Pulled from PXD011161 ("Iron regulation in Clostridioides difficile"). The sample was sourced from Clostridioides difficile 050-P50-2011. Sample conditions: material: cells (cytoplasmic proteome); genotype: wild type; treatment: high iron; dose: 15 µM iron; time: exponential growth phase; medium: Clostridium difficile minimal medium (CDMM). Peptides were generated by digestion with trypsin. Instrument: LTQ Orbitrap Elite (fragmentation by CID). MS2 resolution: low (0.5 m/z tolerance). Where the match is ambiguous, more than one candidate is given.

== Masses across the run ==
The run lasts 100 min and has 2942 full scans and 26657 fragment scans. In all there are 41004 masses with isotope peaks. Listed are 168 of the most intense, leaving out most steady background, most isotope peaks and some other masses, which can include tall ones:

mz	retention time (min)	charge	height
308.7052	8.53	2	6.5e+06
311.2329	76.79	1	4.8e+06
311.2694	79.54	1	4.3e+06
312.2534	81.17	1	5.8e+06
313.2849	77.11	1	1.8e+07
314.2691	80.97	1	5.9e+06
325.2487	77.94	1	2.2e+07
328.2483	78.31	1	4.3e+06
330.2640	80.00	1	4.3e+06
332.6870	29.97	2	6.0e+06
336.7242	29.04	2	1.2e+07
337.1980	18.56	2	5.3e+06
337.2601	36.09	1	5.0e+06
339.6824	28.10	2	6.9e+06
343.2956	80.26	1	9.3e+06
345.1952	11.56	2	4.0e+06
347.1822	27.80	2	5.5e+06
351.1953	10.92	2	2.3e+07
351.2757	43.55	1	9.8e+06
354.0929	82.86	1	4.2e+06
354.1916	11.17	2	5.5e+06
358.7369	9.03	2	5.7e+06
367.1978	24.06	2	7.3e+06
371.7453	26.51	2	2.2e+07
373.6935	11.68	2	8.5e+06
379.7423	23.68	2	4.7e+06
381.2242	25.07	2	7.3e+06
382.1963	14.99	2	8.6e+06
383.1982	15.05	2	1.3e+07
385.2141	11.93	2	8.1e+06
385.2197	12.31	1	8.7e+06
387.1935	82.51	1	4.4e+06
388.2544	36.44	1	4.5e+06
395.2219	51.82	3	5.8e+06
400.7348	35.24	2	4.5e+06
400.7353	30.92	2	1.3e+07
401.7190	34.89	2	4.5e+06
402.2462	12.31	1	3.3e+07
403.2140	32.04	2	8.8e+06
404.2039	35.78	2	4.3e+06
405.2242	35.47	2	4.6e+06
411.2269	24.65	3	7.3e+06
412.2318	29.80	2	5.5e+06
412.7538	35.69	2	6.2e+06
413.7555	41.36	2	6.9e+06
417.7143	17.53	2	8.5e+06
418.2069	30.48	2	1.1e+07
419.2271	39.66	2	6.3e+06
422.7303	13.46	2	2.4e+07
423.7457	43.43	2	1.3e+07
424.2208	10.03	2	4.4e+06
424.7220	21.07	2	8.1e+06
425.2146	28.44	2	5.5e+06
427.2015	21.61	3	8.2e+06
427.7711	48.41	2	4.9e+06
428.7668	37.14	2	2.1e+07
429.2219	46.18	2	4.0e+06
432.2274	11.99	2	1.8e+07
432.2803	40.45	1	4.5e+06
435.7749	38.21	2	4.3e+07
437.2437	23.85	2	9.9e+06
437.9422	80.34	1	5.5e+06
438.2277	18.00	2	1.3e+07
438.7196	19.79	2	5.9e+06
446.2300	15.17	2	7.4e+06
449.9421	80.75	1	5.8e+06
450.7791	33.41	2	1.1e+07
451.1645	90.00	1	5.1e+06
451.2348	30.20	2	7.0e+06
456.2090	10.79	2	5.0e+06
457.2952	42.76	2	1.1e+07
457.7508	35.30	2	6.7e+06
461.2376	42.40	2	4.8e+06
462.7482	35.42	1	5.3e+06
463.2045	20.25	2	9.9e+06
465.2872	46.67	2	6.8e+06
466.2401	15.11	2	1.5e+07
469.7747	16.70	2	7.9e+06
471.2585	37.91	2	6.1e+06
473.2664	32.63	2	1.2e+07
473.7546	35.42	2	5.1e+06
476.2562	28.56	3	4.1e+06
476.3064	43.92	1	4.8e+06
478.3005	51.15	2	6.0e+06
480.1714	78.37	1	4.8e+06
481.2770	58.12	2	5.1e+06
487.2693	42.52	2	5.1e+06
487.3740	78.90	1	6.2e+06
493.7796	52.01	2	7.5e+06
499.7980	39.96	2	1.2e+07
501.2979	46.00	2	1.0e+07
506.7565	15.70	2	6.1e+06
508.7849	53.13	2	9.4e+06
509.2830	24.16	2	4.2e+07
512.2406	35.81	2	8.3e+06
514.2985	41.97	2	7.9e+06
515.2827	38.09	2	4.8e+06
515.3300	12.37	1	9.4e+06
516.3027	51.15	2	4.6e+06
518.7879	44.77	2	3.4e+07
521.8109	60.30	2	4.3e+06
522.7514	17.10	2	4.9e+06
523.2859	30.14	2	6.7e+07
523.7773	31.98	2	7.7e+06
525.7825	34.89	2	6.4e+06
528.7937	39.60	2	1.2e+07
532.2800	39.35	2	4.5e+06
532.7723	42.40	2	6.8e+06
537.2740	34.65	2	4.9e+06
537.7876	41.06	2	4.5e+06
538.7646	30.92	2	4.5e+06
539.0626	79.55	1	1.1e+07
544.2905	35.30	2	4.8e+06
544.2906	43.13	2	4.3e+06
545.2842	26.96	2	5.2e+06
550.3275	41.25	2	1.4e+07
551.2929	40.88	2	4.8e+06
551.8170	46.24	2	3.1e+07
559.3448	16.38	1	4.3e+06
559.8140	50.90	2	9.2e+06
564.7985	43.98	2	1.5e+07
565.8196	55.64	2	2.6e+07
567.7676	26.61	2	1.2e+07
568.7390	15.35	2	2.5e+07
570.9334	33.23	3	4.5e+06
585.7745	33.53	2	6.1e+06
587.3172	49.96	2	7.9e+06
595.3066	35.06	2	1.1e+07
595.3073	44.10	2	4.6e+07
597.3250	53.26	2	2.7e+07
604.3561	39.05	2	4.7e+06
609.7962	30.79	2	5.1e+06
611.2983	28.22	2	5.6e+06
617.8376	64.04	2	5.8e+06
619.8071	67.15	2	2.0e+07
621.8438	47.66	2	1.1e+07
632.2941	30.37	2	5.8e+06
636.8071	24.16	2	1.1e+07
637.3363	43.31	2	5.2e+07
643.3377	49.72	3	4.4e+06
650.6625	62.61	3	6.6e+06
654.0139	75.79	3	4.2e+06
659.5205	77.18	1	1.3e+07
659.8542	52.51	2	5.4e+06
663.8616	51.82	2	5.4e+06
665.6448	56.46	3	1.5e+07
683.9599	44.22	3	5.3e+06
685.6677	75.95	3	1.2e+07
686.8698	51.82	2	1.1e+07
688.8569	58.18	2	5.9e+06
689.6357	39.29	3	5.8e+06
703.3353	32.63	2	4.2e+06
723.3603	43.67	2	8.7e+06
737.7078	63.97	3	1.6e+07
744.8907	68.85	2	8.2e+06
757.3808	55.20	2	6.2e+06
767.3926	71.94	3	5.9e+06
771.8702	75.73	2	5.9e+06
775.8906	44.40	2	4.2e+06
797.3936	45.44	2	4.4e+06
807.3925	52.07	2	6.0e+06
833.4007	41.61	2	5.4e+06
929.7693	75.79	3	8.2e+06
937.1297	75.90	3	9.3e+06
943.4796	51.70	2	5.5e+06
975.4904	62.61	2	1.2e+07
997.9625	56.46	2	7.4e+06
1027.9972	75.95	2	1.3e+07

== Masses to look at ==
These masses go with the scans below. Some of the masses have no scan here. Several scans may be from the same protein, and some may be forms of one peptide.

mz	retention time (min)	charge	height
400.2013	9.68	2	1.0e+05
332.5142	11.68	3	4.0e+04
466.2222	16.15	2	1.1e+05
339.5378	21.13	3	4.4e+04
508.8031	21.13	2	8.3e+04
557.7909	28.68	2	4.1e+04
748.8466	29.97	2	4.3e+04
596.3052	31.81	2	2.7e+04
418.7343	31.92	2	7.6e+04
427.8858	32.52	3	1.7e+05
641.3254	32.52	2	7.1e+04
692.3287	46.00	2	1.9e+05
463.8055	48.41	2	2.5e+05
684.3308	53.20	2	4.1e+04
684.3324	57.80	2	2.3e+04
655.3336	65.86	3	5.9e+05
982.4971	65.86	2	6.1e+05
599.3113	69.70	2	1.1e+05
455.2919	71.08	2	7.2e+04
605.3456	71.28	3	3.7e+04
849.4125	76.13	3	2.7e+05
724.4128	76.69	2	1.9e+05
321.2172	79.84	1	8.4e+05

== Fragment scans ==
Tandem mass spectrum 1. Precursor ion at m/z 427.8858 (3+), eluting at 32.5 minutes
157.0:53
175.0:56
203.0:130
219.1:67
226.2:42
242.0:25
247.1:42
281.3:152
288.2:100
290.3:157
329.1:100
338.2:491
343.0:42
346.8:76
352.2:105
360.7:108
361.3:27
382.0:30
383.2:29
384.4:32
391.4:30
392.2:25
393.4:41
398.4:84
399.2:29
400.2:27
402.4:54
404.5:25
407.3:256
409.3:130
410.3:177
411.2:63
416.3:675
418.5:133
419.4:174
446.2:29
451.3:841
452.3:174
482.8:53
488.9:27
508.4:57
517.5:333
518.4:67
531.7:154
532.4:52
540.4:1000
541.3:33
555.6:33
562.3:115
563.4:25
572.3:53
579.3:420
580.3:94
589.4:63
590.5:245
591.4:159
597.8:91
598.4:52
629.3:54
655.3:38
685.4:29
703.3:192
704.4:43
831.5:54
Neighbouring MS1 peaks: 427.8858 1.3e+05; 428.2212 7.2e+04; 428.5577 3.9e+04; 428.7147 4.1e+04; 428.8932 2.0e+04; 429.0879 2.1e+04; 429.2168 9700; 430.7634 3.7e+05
First choice: SDDKGSIQYIR
P(correct): 99%
Also possible: nothing close
Explained peaks: 288.2 -> y2, 451.3 -> y3, 226.2 -> y3(2+), 579.3 -> y4, 290.3 -> y4(2+), 346.8 -> y5(2+), 482.8 -> y8(2+), 540.4 -> y9(2+), 360.7 -> y9(3+), 597.8 -> y10(2+), 203.0 -> b2, 446.2 -> b4, 703.3 -> b7, 352.2 -> b7(2+), 831.5 -> b8, 416.3 -> b8(2+), 562.3 -> y4-17, 407.3 -> b8-18(2+), 452.3 -> y3 M+1, 563.4 -> y4-17 M+1, 580.3 -> y4 M+1, 704.4 -> b7 M+1

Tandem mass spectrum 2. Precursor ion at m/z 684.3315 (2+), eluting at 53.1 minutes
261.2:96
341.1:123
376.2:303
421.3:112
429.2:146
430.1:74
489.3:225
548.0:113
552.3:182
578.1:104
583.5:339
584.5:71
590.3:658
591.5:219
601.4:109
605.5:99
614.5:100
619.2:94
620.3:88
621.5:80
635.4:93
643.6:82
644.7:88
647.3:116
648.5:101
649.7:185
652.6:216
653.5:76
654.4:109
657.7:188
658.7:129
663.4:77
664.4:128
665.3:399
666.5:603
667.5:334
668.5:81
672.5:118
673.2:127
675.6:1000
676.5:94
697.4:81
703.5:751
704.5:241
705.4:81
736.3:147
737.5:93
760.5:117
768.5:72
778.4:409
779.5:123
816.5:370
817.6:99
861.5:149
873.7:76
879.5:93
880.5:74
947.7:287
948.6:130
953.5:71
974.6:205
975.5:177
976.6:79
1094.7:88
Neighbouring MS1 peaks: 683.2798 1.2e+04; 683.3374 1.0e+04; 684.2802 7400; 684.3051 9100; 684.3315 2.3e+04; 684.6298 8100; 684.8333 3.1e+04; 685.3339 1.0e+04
First choice: SDAM[Oxidation]MILTIDNK
P(correct): 98%
Also possible: nothing close
Explained peaks: 261.2 -> y2, 376.2 -> y3, 489.3 -> y4, 590.3 -> y5, 703.5 -> y6, 816.5 -> y7, 947.7 -> y8, 1094.7 -> y9, 548.0 -> y9(2+), 583.5 -> y10(2+), 421.3 -> b4, 552.3 -> b5, 665.3 -> b6, 778.4 -> b7, 879.5 -> b8, 647.3 -> b6-18, 861.5 -> b8-18, 974.6 -> b9-18, 675.6 -> precursor-18(2+), 591.5 -> y5 M+1, 704.5 -> y6 M+1, 779.5 -> b7 M+1, 817.6 -> y7 M+1, 948.6 -> y8 M+1

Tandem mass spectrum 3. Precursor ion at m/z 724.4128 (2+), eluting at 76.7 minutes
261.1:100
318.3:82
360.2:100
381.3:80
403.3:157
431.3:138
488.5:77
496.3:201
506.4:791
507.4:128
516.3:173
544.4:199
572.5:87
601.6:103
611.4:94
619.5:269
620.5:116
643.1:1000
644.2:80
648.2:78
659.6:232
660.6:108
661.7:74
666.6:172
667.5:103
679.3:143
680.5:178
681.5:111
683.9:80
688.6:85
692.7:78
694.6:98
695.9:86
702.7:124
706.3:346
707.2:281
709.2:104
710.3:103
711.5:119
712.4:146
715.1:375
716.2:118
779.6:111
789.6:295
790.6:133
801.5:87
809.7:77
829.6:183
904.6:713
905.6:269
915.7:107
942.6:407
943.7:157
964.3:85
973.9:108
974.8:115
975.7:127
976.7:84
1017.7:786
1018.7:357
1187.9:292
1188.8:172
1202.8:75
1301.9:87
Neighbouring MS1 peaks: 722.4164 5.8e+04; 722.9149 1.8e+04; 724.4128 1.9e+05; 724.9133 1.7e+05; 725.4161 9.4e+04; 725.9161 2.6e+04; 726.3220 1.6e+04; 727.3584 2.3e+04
First choice: YPGLLDAVLPYVK
P(correct): 99%
Also possible: nothing close
Explained peaks: 506.4 -> y4, 619.5 -> y5, 789.6 -> y7, 904.6 -> y8, 1017.7 -> y9, 1187.9 -> y11, 643.1 -> y12(2+), 261.1 -> b2, 318.3 -> b3, 431.3 -> b4, 544.4 -> b5, 659.6 -> b6, 829.6 -> b8, 942.6 -> b9, 1202.8 -> b11, 1301.9 -> b12, 488.5 -> y4-18, 712.4 -> b7-18, 403.3 -> a4, 715.1 -> precursor-18(2+), 507.4 -> y4 M+1, 620.5 -> y5 M+1, 660.6 -> b6 M+1, 790.6 -> y7 M+1, 905.6 -> y8 M+1, 943.7 -> b9 M+1, 1018.7 -> y9 M+1, 1188.8 -> y11 M+1

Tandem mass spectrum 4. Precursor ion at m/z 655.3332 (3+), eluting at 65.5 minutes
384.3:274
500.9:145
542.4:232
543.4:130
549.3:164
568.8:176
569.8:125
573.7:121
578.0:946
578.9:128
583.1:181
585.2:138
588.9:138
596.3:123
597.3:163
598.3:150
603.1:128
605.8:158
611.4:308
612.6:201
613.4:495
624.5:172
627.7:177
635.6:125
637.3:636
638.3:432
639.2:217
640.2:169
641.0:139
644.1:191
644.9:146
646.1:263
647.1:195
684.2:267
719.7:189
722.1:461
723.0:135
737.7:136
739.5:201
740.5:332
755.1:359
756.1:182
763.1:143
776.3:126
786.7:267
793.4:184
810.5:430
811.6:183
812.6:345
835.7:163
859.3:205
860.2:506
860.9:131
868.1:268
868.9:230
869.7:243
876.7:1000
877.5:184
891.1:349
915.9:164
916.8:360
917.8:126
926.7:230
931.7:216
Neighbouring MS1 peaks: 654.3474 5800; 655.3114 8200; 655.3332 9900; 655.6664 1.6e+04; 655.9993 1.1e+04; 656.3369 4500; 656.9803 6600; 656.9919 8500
First choice: NININAVAPGFIETDM[Oxidation]TK
P(correct): 99%
Also possible: nothing close
Explained peaks: 611.4 -> y5, 740.5 -> y6, 578.0 -> y10(2+), 739.5 -> b7, 810.5 -> b8, 859.3 -> b16(2+), 811.6 -> b8 M+1

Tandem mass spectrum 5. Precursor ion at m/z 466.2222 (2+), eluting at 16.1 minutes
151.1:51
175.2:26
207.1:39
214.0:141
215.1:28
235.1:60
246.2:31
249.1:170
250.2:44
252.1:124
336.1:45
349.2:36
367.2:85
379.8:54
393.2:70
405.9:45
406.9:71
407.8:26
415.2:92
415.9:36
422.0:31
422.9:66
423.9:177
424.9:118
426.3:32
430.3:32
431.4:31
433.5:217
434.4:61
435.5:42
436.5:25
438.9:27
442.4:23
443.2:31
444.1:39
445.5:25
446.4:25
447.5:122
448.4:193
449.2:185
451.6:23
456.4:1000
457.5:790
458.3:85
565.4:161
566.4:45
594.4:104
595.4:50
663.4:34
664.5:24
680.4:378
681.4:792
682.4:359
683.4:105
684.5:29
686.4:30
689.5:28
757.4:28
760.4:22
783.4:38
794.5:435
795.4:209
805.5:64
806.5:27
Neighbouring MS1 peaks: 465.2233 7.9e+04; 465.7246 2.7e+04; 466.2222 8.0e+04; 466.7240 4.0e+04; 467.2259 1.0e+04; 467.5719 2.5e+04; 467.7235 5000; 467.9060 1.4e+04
First choice: HNDTAFAR
P(correct): 99%
Also possible: nothing close
Explained peaks: 175.2 -> y1, 246.2 -> y2, 393.2 -> y3, 565.4 -> y5, 680.4 -> y6, 794.5 -> y7, 252.1 -> b2, 367.2 -> b3, 686.4 -> b6, 757.4 -> b7, 663.4 -> y6-17, 235.1 -> b2-17, 349.2 -> b3-18, 566.4 -> y5 M+1, 795.4 -> y7 M+1

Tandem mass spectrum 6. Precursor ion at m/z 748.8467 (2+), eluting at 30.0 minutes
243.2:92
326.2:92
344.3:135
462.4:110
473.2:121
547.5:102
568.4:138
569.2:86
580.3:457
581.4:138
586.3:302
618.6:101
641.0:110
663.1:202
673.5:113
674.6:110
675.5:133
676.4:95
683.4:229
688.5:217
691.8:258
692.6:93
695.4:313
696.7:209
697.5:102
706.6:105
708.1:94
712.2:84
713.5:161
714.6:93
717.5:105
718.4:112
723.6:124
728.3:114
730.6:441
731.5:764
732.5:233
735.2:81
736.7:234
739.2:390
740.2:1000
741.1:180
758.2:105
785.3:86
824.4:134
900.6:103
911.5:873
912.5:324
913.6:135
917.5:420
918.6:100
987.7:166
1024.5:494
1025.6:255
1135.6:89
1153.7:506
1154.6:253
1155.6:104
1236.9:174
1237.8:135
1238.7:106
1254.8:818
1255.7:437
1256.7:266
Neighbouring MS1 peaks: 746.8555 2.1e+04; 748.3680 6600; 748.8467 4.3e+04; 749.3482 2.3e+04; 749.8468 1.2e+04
First choice: unidentified

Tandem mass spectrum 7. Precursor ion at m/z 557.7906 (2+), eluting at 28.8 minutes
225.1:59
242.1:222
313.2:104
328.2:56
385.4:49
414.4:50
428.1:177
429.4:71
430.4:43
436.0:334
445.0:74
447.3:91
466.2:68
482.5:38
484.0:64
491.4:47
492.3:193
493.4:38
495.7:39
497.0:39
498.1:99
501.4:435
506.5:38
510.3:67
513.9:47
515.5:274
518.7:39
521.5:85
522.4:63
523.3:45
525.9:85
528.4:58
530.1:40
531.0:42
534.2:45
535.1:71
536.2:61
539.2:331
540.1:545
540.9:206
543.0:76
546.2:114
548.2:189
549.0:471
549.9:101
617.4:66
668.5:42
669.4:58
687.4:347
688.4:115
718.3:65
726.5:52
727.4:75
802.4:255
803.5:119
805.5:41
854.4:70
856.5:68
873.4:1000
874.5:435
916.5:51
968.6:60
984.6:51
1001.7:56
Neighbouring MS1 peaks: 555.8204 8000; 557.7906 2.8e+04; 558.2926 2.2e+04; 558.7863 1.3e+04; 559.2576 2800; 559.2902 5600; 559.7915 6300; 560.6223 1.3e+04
First choice: IQADPDSIQK
P(correct): 99%
Also possible: nothing close
Explained peaks: 687.4 -> y6, 802.4 -> y7, 873.4 -> y8, 501.4 -> y9(2+), 242.1 -> b2, 313.2 -> b3, 428.1 -> b4, 727.4 -> b7, 669.4 -> y6-18, 856.5 -> y8-17, 492.3 -> y9-18(2+), 225.1 -> b2-17, 549.0 -> precursor-18(2+), 688.4 -> y6 M+1, 803.5 -> y7 M+1, 874.5 -> y8 M+1

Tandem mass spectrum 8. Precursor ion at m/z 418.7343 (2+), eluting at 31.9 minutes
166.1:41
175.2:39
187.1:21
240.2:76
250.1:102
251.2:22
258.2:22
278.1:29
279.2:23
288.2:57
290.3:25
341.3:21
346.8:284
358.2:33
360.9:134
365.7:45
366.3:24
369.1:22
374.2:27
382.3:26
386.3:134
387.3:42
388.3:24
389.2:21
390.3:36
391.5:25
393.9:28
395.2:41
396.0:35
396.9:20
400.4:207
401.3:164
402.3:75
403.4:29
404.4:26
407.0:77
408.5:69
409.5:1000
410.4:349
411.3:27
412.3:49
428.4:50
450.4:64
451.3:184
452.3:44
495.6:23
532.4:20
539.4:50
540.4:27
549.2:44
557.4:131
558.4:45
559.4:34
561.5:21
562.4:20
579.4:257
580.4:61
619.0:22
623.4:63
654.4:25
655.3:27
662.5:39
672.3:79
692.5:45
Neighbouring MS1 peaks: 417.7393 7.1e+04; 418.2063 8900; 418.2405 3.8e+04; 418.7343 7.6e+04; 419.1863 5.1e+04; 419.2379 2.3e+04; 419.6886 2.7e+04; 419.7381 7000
Relative to scan 1, this peptide measures about 445.18 Da lighter. Recurring here: scan 1's y2, y3, y4 and y5(2+). Shifted by that mass: that scan's b7 to 258.2 (b3 here), b8 to 386.3 (b4 here).
First choice: GSIQYIR
P(correct): 99%
Also possible: nothing close
Explained peaks: 175.2 -> y1, 288.2 -> y2, 451.3 -> y3, 579.4 -> y4, 692.5 -> y5, 346.8 -> y5(2+), 258.2 -> b3, 386.3 -> b4, 662.5 -> b6, 240.2 -> b3-18, 409.5 -> precursor-18(2+), 387.3 -> b4 M+1, 452.3 -> y3 M+1, 580.4 -> y4 M+1

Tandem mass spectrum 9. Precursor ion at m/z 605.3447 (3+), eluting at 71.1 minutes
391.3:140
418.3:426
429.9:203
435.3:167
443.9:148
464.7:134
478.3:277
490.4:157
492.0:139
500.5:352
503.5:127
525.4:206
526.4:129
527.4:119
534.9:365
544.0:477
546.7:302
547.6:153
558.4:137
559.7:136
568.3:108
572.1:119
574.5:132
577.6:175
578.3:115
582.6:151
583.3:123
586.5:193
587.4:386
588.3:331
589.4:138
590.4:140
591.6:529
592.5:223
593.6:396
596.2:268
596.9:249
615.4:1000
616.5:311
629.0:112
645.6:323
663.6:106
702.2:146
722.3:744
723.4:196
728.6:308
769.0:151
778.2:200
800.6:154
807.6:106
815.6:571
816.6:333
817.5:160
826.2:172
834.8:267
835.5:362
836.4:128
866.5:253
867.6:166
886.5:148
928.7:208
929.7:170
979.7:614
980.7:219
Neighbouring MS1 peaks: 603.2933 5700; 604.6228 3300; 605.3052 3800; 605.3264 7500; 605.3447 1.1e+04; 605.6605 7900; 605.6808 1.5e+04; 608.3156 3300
First choice: TNM[Oxidation]KPNAILSLGAQVLK
P(correct): 99%
Also possible: nothing close
Explained peaks: 558.4 -> y5, 615.4 -> y6, 815.6 -> y8, 928.7 -> y9, 702.2 -> b6, 886.5 -> b8, 443.9 -> b8(2+), 500.5 -> b9(2+), 544.0 -> b10(2+), 629.0 -> b12(2+), 778.2 -> b15(2+), 834.8 -> b16(2+), 728.6 -> y7 or b14(2+), 616.5 -> y6 M+1, 816.6 -> y8 M+1

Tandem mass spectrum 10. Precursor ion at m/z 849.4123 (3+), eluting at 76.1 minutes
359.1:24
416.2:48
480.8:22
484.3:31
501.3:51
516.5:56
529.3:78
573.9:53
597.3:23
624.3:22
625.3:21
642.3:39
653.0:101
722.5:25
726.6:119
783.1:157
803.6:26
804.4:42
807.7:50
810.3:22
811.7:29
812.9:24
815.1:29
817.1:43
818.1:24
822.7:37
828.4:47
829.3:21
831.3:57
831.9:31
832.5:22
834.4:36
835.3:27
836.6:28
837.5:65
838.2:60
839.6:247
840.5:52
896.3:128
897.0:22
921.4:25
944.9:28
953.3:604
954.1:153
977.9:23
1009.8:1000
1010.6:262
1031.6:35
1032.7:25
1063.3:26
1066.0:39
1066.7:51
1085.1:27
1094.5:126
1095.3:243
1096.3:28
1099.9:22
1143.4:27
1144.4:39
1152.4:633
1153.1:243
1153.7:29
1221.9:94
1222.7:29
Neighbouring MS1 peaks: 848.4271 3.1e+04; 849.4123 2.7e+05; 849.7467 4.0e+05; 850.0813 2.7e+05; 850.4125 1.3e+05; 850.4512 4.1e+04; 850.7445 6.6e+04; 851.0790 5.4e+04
First choice: NEDGIINILLM[Oxidation]GTDARPNEDSSR
P(correct): 99%
Also possible: nothing close
Explained peaks: 804.4 -> y7, 1031.6 -> y9, 653.0 -> y12(2+), 726.6 -> y13(2+), 783.1 -> y14(2+), 839.6 -> y15(2+), 896.3 -> y16(2+), 953.3 -> y17(2+), 1009.8 -> y18(2+), 1094.5 -> y20(2+), 1152.4 -> y21(2+), 359.1 -> b3, 416.2 -> b4, 529.3 -> b5, 642.3 -> b6, 1032.7 -> y9 M+1

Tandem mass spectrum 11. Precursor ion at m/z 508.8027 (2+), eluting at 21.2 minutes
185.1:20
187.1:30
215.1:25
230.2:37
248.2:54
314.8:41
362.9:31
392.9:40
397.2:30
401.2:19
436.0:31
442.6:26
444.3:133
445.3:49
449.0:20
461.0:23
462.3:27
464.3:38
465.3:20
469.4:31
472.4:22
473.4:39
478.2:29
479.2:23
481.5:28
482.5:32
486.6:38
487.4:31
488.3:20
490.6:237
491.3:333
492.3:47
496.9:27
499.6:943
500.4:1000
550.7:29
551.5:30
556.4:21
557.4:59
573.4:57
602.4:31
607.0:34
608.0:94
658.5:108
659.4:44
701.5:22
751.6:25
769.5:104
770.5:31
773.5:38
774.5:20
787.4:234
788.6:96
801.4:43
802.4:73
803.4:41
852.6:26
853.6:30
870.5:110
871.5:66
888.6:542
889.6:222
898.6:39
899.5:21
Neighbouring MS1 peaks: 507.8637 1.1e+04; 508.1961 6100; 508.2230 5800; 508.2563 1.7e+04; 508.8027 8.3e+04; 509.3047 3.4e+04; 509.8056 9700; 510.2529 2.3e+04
First choice: KTETLPVTK
P(correct): 99%
Also possible: nothing close
Explained peaks: 248.2 -> y2, 444.3 -> y4, 557.4 -> y5, 658.5 -> y6, 787.4 -> y7, 888.6 -> y8, 573.4 -> b5, 769.5 -> b7, 870.5 -> b8, 556.4 -> b5-17, 852.6 -> b8-18, 853.6 -> b8-17, 499.6 -> precursor-18(2+), 445.3 -> y4 M+1, 659.4 -> y6 M+1, 788.6 -> y7 M+1, 889.6 -> y8 M+1

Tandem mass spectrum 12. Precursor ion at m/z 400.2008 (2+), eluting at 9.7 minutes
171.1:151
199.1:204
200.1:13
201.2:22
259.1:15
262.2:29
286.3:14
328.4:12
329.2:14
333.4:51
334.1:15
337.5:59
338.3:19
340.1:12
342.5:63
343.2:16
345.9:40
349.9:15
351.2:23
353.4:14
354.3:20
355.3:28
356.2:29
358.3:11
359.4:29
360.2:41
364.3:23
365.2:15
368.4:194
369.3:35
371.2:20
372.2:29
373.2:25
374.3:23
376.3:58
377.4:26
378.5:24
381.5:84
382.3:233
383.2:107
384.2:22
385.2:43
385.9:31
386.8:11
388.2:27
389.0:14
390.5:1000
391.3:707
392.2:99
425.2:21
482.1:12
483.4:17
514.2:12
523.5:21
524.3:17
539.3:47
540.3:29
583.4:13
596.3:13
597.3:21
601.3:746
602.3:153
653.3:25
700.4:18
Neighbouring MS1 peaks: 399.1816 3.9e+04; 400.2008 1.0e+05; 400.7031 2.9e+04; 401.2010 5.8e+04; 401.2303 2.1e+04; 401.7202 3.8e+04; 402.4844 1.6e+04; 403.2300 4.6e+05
First choice: no reliable match

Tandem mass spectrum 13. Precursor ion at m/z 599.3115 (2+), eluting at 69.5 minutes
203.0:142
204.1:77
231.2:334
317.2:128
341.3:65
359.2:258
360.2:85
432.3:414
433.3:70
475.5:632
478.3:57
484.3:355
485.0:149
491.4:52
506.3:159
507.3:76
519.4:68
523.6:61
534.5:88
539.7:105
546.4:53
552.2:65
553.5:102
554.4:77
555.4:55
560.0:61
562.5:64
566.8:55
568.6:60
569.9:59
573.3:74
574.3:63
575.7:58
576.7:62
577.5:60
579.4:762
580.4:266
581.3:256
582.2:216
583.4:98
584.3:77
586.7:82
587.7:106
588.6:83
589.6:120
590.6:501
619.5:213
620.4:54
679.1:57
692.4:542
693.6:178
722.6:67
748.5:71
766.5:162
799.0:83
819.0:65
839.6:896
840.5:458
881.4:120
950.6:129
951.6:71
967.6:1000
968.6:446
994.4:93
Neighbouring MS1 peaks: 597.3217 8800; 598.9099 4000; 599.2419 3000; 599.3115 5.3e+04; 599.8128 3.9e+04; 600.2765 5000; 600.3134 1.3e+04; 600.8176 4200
First choice: TEQFLFDLGK
P(correct): 99%
Also possible: nothing close
Explained peaks: 317.2 -> y3, 432.3 -> y4, 579.4 -> y5, 692.4 -> y6, 839.6 -> y7, 967.6 -> y8, 484.3 -> y8(2+), 231.2 -> b2, 359.2 -> b3, 506.3 -> b4, 619.5 -> b5, 766.5 -> b6, 881.4 -> b7, 994.4 -> b8, 950.6 -> y8-17, 341.3 -> b3-18, 748.5 -> b6-18, 203.0 -> a2, 478.3 -> a4, 590.6 -> precursor-18(2+), 360.2 -> b3 M+1, 433.3 -> y4 M+1, 580.4 -> y5 M+1, 620.4 -> b5 M+1, 693.6 -> y6 M+1, 840.5 -> y7 M+1, 951.6 -> y8-17 M+1, 968.6 -> y8 M+1

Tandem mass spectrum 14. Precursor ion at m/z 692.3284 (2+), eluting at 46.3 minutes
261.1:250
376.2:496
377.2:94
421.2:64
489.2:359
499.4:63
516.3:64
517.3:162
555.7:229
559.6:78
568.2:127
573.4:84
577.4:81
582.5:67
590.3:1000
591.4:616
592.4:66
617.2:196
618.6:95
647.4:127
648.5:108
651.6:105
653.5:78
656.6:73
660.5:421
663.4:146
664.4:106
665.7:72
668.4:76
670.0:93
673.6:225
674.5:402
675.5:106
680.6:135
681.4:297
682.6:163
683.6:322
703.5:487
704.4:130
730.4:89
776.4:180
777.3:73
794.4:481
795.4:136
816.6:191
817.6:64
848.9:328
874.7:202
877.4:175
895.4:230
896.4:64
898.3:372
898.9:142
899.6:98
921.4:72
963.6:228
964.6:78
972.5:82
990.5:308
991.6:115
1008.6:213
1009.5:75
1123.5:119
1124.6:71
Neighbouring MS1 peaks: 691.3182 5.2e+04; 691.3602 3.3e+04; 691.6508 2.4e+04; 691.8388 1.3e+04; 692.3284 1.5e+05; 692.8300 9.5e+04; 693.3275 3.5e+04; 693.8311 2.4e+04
Against scan 2, the neutral mass is about 15.99 Da heavier. Shared peaks include that scan's b4, y2, y3, y4, y5, y6 and y7. Moved by the same mass: that scan's b5 to 568.2, b6 to 681.4, b7 to 794.4, b8 to 895.4, y8 to 963.6.
First choice: SDAM[Oxidation]M[Oxidation]ILTIDNK
P(correct): 99%
Also possible: nothing close
Explained peaks: 261.1 -> y2, 376.2 -> y3, 489.2 -> y4, 590.3 -> y5, 703.5 -> y6, 816.6 -> y7, 963.6 -> y8, 421.2 -> b4, 568.2 -> b5, 681.4 -> b6, 794.4 -> b7, 895.4 -> b8, 1008.6 -> b9, 1123.5 -> b10, 573.4 -> y5-17, 582.5 -> y10-18(2+), 663.4 -> b6-18, 776.4 -> b7-18, 877.4 -> b8-18, 990.5 -> b9-18, 683.6 -> precursor-18(2+), 377.2 -> y3 M+1, 704.4 -> y6 M+1, 777.3 -> b7-18 M+1, 795.4 -> b7 M+1, 817.6 -> y7 M+1, 896.4 -> b8 M+1, 964.6 -> y8 M+1, 991.6 -> b9-18 M+1, 1009.5 -> b9 M+1, 1124.6 -> b10 M+1

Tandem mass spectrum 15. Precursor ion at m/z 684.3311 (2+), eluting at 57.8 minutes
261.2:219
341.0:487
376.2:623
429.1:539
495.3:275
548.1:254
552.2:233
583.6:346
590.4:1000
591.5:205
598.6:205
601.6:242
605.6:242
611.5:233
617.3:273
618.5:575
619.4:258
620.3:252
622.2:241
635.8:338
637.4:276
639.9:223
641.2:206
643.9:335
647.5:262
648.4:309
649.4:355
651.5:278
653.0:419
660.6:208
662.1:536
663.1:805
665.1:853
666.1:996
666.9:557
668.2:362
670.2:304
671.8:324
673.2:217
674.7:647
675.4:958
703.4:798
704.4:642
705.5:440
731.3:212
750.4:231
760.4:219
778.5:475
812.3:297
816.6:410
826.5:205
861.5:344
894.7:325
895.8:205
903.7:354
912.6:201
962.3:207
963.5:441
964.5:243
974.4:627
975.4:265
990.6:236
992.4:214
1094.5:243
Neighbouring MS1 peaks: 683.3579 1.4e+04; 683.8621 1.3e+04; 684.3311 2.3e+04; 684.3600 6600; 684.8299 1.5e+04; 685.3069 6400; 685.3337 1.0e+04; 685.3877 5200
The same precursor as scan 2, but 5 min later. A modification may sit on another residue here, which would move the fragments between the two sites. The peaks in common include that scan's y2, y3, y5, y6, y7, y9, y9(2+) and y10(2+).
First choice: SDAMM[Oxidation]ILTIDNK
P(correct): 95%
Also possible: nothing close
Explained peaks: 261.2 -> y2, 376.2 -> y3, 590.4 -> y5, 703.4 -> y6, 816.6 -> y7, 963.5 -> y8, 1094.5 -> y9, 548.1 -> y9(2+), 583.6 -> y10(2+), 552.2 -> b5, 778.5 -> b7, 992.4 -> b9, 760.4 -> b7-18, 675.4 -> precursor-18(2+), 591.5 -> y5 M+1, 964.5 -> y8 M+1

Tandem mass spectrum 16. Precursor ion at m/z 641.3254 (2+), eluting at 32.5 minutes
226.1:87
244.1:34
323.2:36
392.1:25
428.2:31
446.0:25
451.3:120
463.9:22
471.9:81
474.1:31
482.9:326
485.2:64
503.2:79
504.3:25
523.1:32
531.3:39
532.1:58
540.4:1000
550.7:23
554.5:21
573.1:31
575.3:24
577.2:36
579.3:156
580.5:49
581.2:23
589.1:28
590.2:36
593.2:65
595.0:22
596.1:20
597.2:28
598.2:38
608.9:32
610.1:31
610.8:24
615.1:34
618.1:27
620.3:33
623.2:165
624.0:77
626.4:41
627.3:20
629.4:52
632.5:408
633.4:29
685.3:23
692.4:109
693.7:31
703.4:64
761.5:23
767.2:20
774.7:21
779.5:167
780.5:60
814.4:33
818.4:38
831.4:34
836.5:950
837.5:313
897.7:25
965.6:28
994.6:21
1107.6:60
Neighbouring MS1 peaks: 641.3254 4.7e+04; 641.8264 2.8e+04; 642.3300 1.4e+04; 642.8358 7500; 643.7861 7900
Same neutral mass as scan 1, in a different charge state and at about the same time. Shared peaks include scan 1's b7, b8, y3, y4, y8(2+) and y9(2+).
First choice: SDDKGSIQYIR
P(correct): 99%
Also possible: nothing close
Explained peaks: 451.3 -> y3, 579.3 -> y4, 692.4 -> y5, 779.5 -> y6, 836.5 -> y7, 482.9 -> y8(2+), 540.4 -> y9(2+), 503.2 -> b5, 590.2 -> b6, 703.4 -> b7, 831.4 -> b8, 994.6 -> b9, 1107.6 -> b10, 761.5 -> y6-18, 818.4 -> y7-18, 428.2 -> b4-18, 485.2 -> b5-18, 685.3 -> b7-18, 814.4 -> b8-17, 632.5 -> precursor-18(2+), 504.3 -> b5 M+1, 580.5 -> y4 M+1, 780.5 -> y6 M+1, 837.5 -> y7 M+1

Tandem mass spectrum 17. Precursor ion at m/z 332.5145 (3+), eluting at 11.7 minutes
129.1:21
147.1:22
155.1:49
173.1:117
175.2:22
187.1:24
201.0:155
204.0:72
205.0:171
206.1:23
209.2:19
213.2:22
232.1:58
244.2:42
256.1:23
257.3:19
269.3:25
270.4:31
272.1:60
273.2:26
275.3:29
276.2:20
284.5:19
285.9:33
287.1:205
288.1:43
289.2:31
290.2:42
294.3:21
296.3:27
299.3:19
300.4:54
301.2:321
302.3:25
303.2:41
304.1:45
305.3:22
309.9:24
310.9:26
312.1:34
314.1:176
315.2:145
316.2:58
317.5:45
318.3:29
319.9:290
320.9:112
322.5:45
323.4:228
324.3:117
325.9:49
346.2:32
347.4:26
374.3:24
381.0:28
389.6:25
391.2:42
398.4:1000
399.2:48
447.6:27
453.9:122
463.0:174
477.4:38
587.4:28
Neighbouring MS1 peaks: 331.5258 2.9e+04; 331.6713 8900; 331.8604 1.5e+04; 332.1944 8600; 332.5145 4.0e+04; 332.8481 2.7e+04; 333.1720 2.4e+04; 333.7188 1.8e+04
First choice: AEAHIQAGAK
P(correct): 98%
Also possible: nothing close
Explained peaks: 147.1 -> y1, 275.3 -> y3, 346.2 -> y4, 587.4 -> y6, 398.4 -> y8(2+), 463.0 -> y9(2+), 201.0 -> b2, 272.1 -> b3, 205.0 -> b4(2+), 453.9 -> y9-18(2+), 173.1 -> a2

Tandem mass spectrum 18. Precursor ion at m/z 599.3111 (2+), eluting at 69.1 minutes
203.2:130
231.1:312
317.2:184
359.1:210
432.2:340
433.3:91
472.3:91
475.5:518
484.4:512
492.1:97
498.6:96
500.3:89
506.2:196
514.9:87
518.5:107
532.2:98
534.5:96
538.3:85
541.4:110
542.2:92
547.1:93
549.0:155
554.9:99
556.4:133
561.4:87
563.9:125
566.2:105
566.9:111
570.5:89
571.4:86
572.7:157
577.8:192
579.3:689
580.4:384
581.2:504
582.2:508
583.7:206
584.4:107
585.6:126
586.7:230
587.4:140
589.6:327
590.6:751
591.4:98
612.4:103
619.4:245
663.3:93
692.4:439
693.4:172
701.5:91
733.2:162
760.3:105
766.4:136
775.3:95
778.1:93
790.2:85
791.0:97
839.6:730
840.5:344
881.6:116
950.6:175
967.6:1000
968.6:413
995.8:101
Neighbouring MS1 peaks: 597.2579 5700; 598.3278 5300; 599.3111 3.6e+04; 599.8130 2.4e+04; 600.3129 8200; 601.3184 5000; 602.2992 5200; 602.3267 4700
The same precursor as scan 13 and at about the same time. Recurring here: scan 13's b6, y3, y4, y5, y6, y7, y8 and y8(2+).
First choice: TEQFLFDLGK
P(correct): 99%
Also possible: nothing close
Explained peaks: 317.2 -> y3, 432.2 -> y4, 579.3 -> y5, 692.4 -> y6, 839.6 -> y7, 967.6 -> y8, 484.4 -> y8(2+), 549.0 -> y9(2+), 231.1 -> b2, 359.1 -> b3, 506.2 -> b4, 619.4 -> b5, 766.4 -> b6, 203.2 -> a2, 590.6 -> precursor-18(2+), 433.3 -> y4 M+1, 693.4 -> y6 M+1, 840.5 -> y7 M+1, 968.6 -> y8 M+1

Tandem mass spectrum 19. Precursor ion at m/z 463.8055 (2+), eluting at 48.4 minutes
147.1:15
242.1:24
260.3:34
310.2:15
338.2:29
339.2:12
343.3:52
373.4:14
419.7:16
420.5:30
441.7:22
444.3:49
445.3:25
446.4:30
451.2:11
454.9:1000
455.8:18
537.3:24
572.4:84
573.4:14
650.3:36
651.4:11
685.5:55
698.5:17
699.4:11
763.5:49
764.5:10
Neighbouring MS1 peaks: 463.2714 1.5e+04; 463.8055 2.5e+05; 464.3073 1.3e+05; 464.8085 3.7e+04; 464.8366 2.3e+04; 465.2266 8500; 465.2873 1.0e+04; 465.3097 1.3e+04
First choice: QIIQAIIK
P(correct): 99%
Also possible: nothing close
Explained peaks: 147.1 -> y1, 260.3 -> y2, 444.3 -> y4, 572.4 -> y5, 685.5 -> y6, 343.3 -> y6(2+), 242.1 -> b2, 338.2 -> b3-17, 537.3 -> b5-17, 650.3 -> b6-17, 763.5 -> b7-17, 454.9 -> precursor-18(2+), 573.4 -> y5 M+1, 651.4 -> b6-17 M+1, 764.5 -> b7-17 M+1

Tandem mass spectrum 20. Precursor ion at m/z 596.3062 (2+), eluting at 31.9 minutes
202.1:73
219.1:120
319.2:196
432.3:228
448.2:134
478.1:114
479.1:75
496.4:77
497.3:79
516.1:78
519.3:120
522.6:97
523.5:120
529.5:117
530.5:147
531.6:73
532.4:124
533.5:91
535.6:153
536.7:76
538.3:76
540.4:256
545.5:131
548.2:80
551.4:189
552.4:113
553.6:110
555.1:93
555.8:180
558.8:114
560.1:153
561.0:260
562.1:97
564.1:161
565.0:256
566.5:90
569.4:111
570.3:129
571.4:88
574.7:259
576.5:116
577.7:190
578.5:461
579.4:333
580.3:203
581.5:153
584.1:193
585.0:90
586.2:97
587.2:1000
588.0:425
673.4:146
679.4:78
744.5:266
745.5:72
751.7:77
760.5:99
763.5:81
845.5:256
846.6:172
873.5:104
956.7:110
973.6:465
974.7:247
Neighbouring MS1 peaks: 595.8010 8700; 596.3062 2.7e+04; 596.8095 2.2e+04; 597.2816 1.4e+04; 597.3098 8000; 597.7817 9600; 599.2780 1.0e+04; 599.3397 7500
First choice: AM[Oxidation]QTAQILGDK
P(correct): 99%
Also possible: nothing close
Explained peaks: 432.3 -> y4, 545.5 -> y5, 673.4 -> y6, 744.5 -> y7, 845.5 -> y8, 973.6 -> y9, 561.0 -> y10(2+), 219.1 -> b2, 448.2 -> b4, 519.3 -> b5, 760.5 -> b7, 873.5 -> b8, 202.1 -> b2-17, 319.2 -> y3 or a3, 587.2 -> precursor-18(2+), 745.5 -> y7 M+1, 846.6 -> y8 M+1, 974.7 -> y9 M+1

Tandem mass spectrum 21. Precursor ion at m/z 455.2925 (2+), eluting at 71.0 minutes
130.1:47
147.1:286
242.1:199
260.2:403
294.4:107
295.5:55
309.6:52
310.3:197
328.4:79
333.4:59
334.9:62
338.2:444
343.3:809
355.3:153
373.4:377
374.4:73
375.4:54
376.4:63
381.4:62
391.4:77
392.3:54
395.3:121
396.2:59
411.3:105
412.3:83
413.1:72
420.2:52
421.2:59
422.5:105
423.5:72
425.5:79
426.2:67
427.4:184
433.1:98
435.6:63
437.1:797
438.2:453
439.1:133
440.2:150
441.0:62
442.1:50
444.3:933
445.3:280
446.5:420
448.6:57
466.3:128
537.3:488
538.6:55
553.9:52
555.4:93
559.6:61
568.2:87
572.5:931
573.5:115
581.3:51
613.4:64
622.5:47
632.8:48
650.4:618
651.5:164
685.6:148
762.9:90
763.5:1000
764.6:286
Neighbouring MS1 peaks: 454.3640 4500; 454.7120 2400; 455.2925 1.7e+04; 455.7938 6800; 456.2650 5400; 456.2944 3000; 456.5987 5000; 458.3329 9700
Relative to scan 19, the neutral mass is about 17.03 Da lighter. The peaks in common include that scan's y1, y2, y4, y5, y6 and y6(2+).
First choice: [Gln->pyro-Glu]-QIIQAIIK
P(correct): 99%
Also possible: nothing close
Explained peaks: 147.1 -> y1, 260.2 -> y2, 373.4 -> y3, 444.3 -> y4, 572.5 -> y5, 685.6 -> y6, 343.3 -> y6(2+), 338.2 -> b3, 466.3 -> b4, 537.3 -> b5, 650.4 -> b6, 763.5 -> b7, 130.1 -> y1-17, 242.1 -> y2-18, 355.3 -> y3-18, 555.4 -> y5-17, 310.3 -> a3, 446.5 -> precursor-18(2+), 374.4 -> y3 M+1, 445.3 -> y4 M+1, 573.5 -> y5 M+1, 651.5 -> b6 M+1, 764.6 -> b7 M+1

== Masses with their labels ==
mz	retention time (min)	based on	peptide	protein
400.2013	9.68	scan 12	unknown	-
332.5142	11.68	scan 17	AEAHIQAGAK	gapA
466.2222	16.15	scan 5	HNDTAFAR	LCP family protein (A0A9Q7SVT2)
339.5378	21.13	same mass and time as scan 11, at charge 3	KTETLPVTK	LCP family protein (A0A9Q7SVT2)
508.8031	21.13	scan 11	KTETLPVTK	LCP family protein (A0A9Q7SVT2)
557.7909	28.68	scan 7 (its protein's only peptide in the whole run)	IQADPDSIQK	PTS system, fructose/mannitol family IIC component (Q185J8) (rests on one peptide)
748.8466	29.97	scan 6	unknown	-
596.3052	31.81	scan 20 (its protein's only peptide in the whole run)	AM[Oxidation]QTAQILGDK	Phosphoglycerate mutase (A0AB74QAD7) (rests on one peptide)
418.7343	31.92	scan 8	GSIQYIR	LCP family protein (A0A9Q7SVT2)
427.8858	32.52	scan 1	SDDKGSIQYIR	LCP family protein (A0A9Q7SVT2)
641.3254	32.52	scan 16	SDDKGSIQYIR	LCP family protein (A0A9Q7SVT2)
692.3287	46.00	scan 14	SDAM[Oxidation]M[Oxidation]ILTIDNK	LCP family protein (A0A9Q7SVT2)
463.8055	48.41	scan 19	QIIQAIIK	LCP family protein (A0A9Q7SVT2)
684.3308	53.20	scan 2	SDAM[Oxidation]MILTIDNK	LCP family protein (A0A9Q7SVT2)
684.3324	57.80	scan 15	SDAMM[Oxidation]ILTIDNK	LCP family protein (A0A9Q7SVT2)
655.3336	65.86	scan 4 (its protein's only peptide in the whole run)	NININAVAPGFIETDM[Oxidation]TK	3-oxoacyl-[acyl-carrier-protein] reductase (A0AAX3GW70) (rests on one peptide)
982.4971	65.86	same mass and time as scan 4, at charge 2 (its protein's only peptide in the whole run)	NININAVAPGFIETDM[Oxidation]TK	3-oxoacyl-[acyl-carrier-protein] reductase (A0AAX3GW70) (rests on one peptide)
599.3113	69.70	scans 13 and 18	TEQFLFDLGK	Membrane protein (A0AAX3H1T9)
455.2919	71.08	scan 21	[Gln->pyro-Glu]-QIIQAIIK	LCP family protein (A0A9Q7SVT2)
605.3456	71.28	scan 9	TNM[Oxidation]KPNAILSLGAQVLK	LCP family protein (A0A9Q7SVT2)
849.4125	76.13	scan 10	NEDGIINILLM[Oxidation]GTDARPNEDSSR	LCP family protein (A0A9Q7SVT2)
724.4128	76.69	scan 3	YPGLLDAVLPYVK	LCP family protein (A0A9Q7SVT2)
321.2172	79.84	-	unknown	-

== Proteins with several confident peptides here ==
- Scans 1, 2, 3, 5, 8, 9, 10, 11, 14, 15, 16, 19 and 21: 9 peptides of LCP family protein (ywtF_1, A0A9Q7SVT2). These scans cover residues 50-84, 179-189, 209-216 and 222-268 of its 321 residues.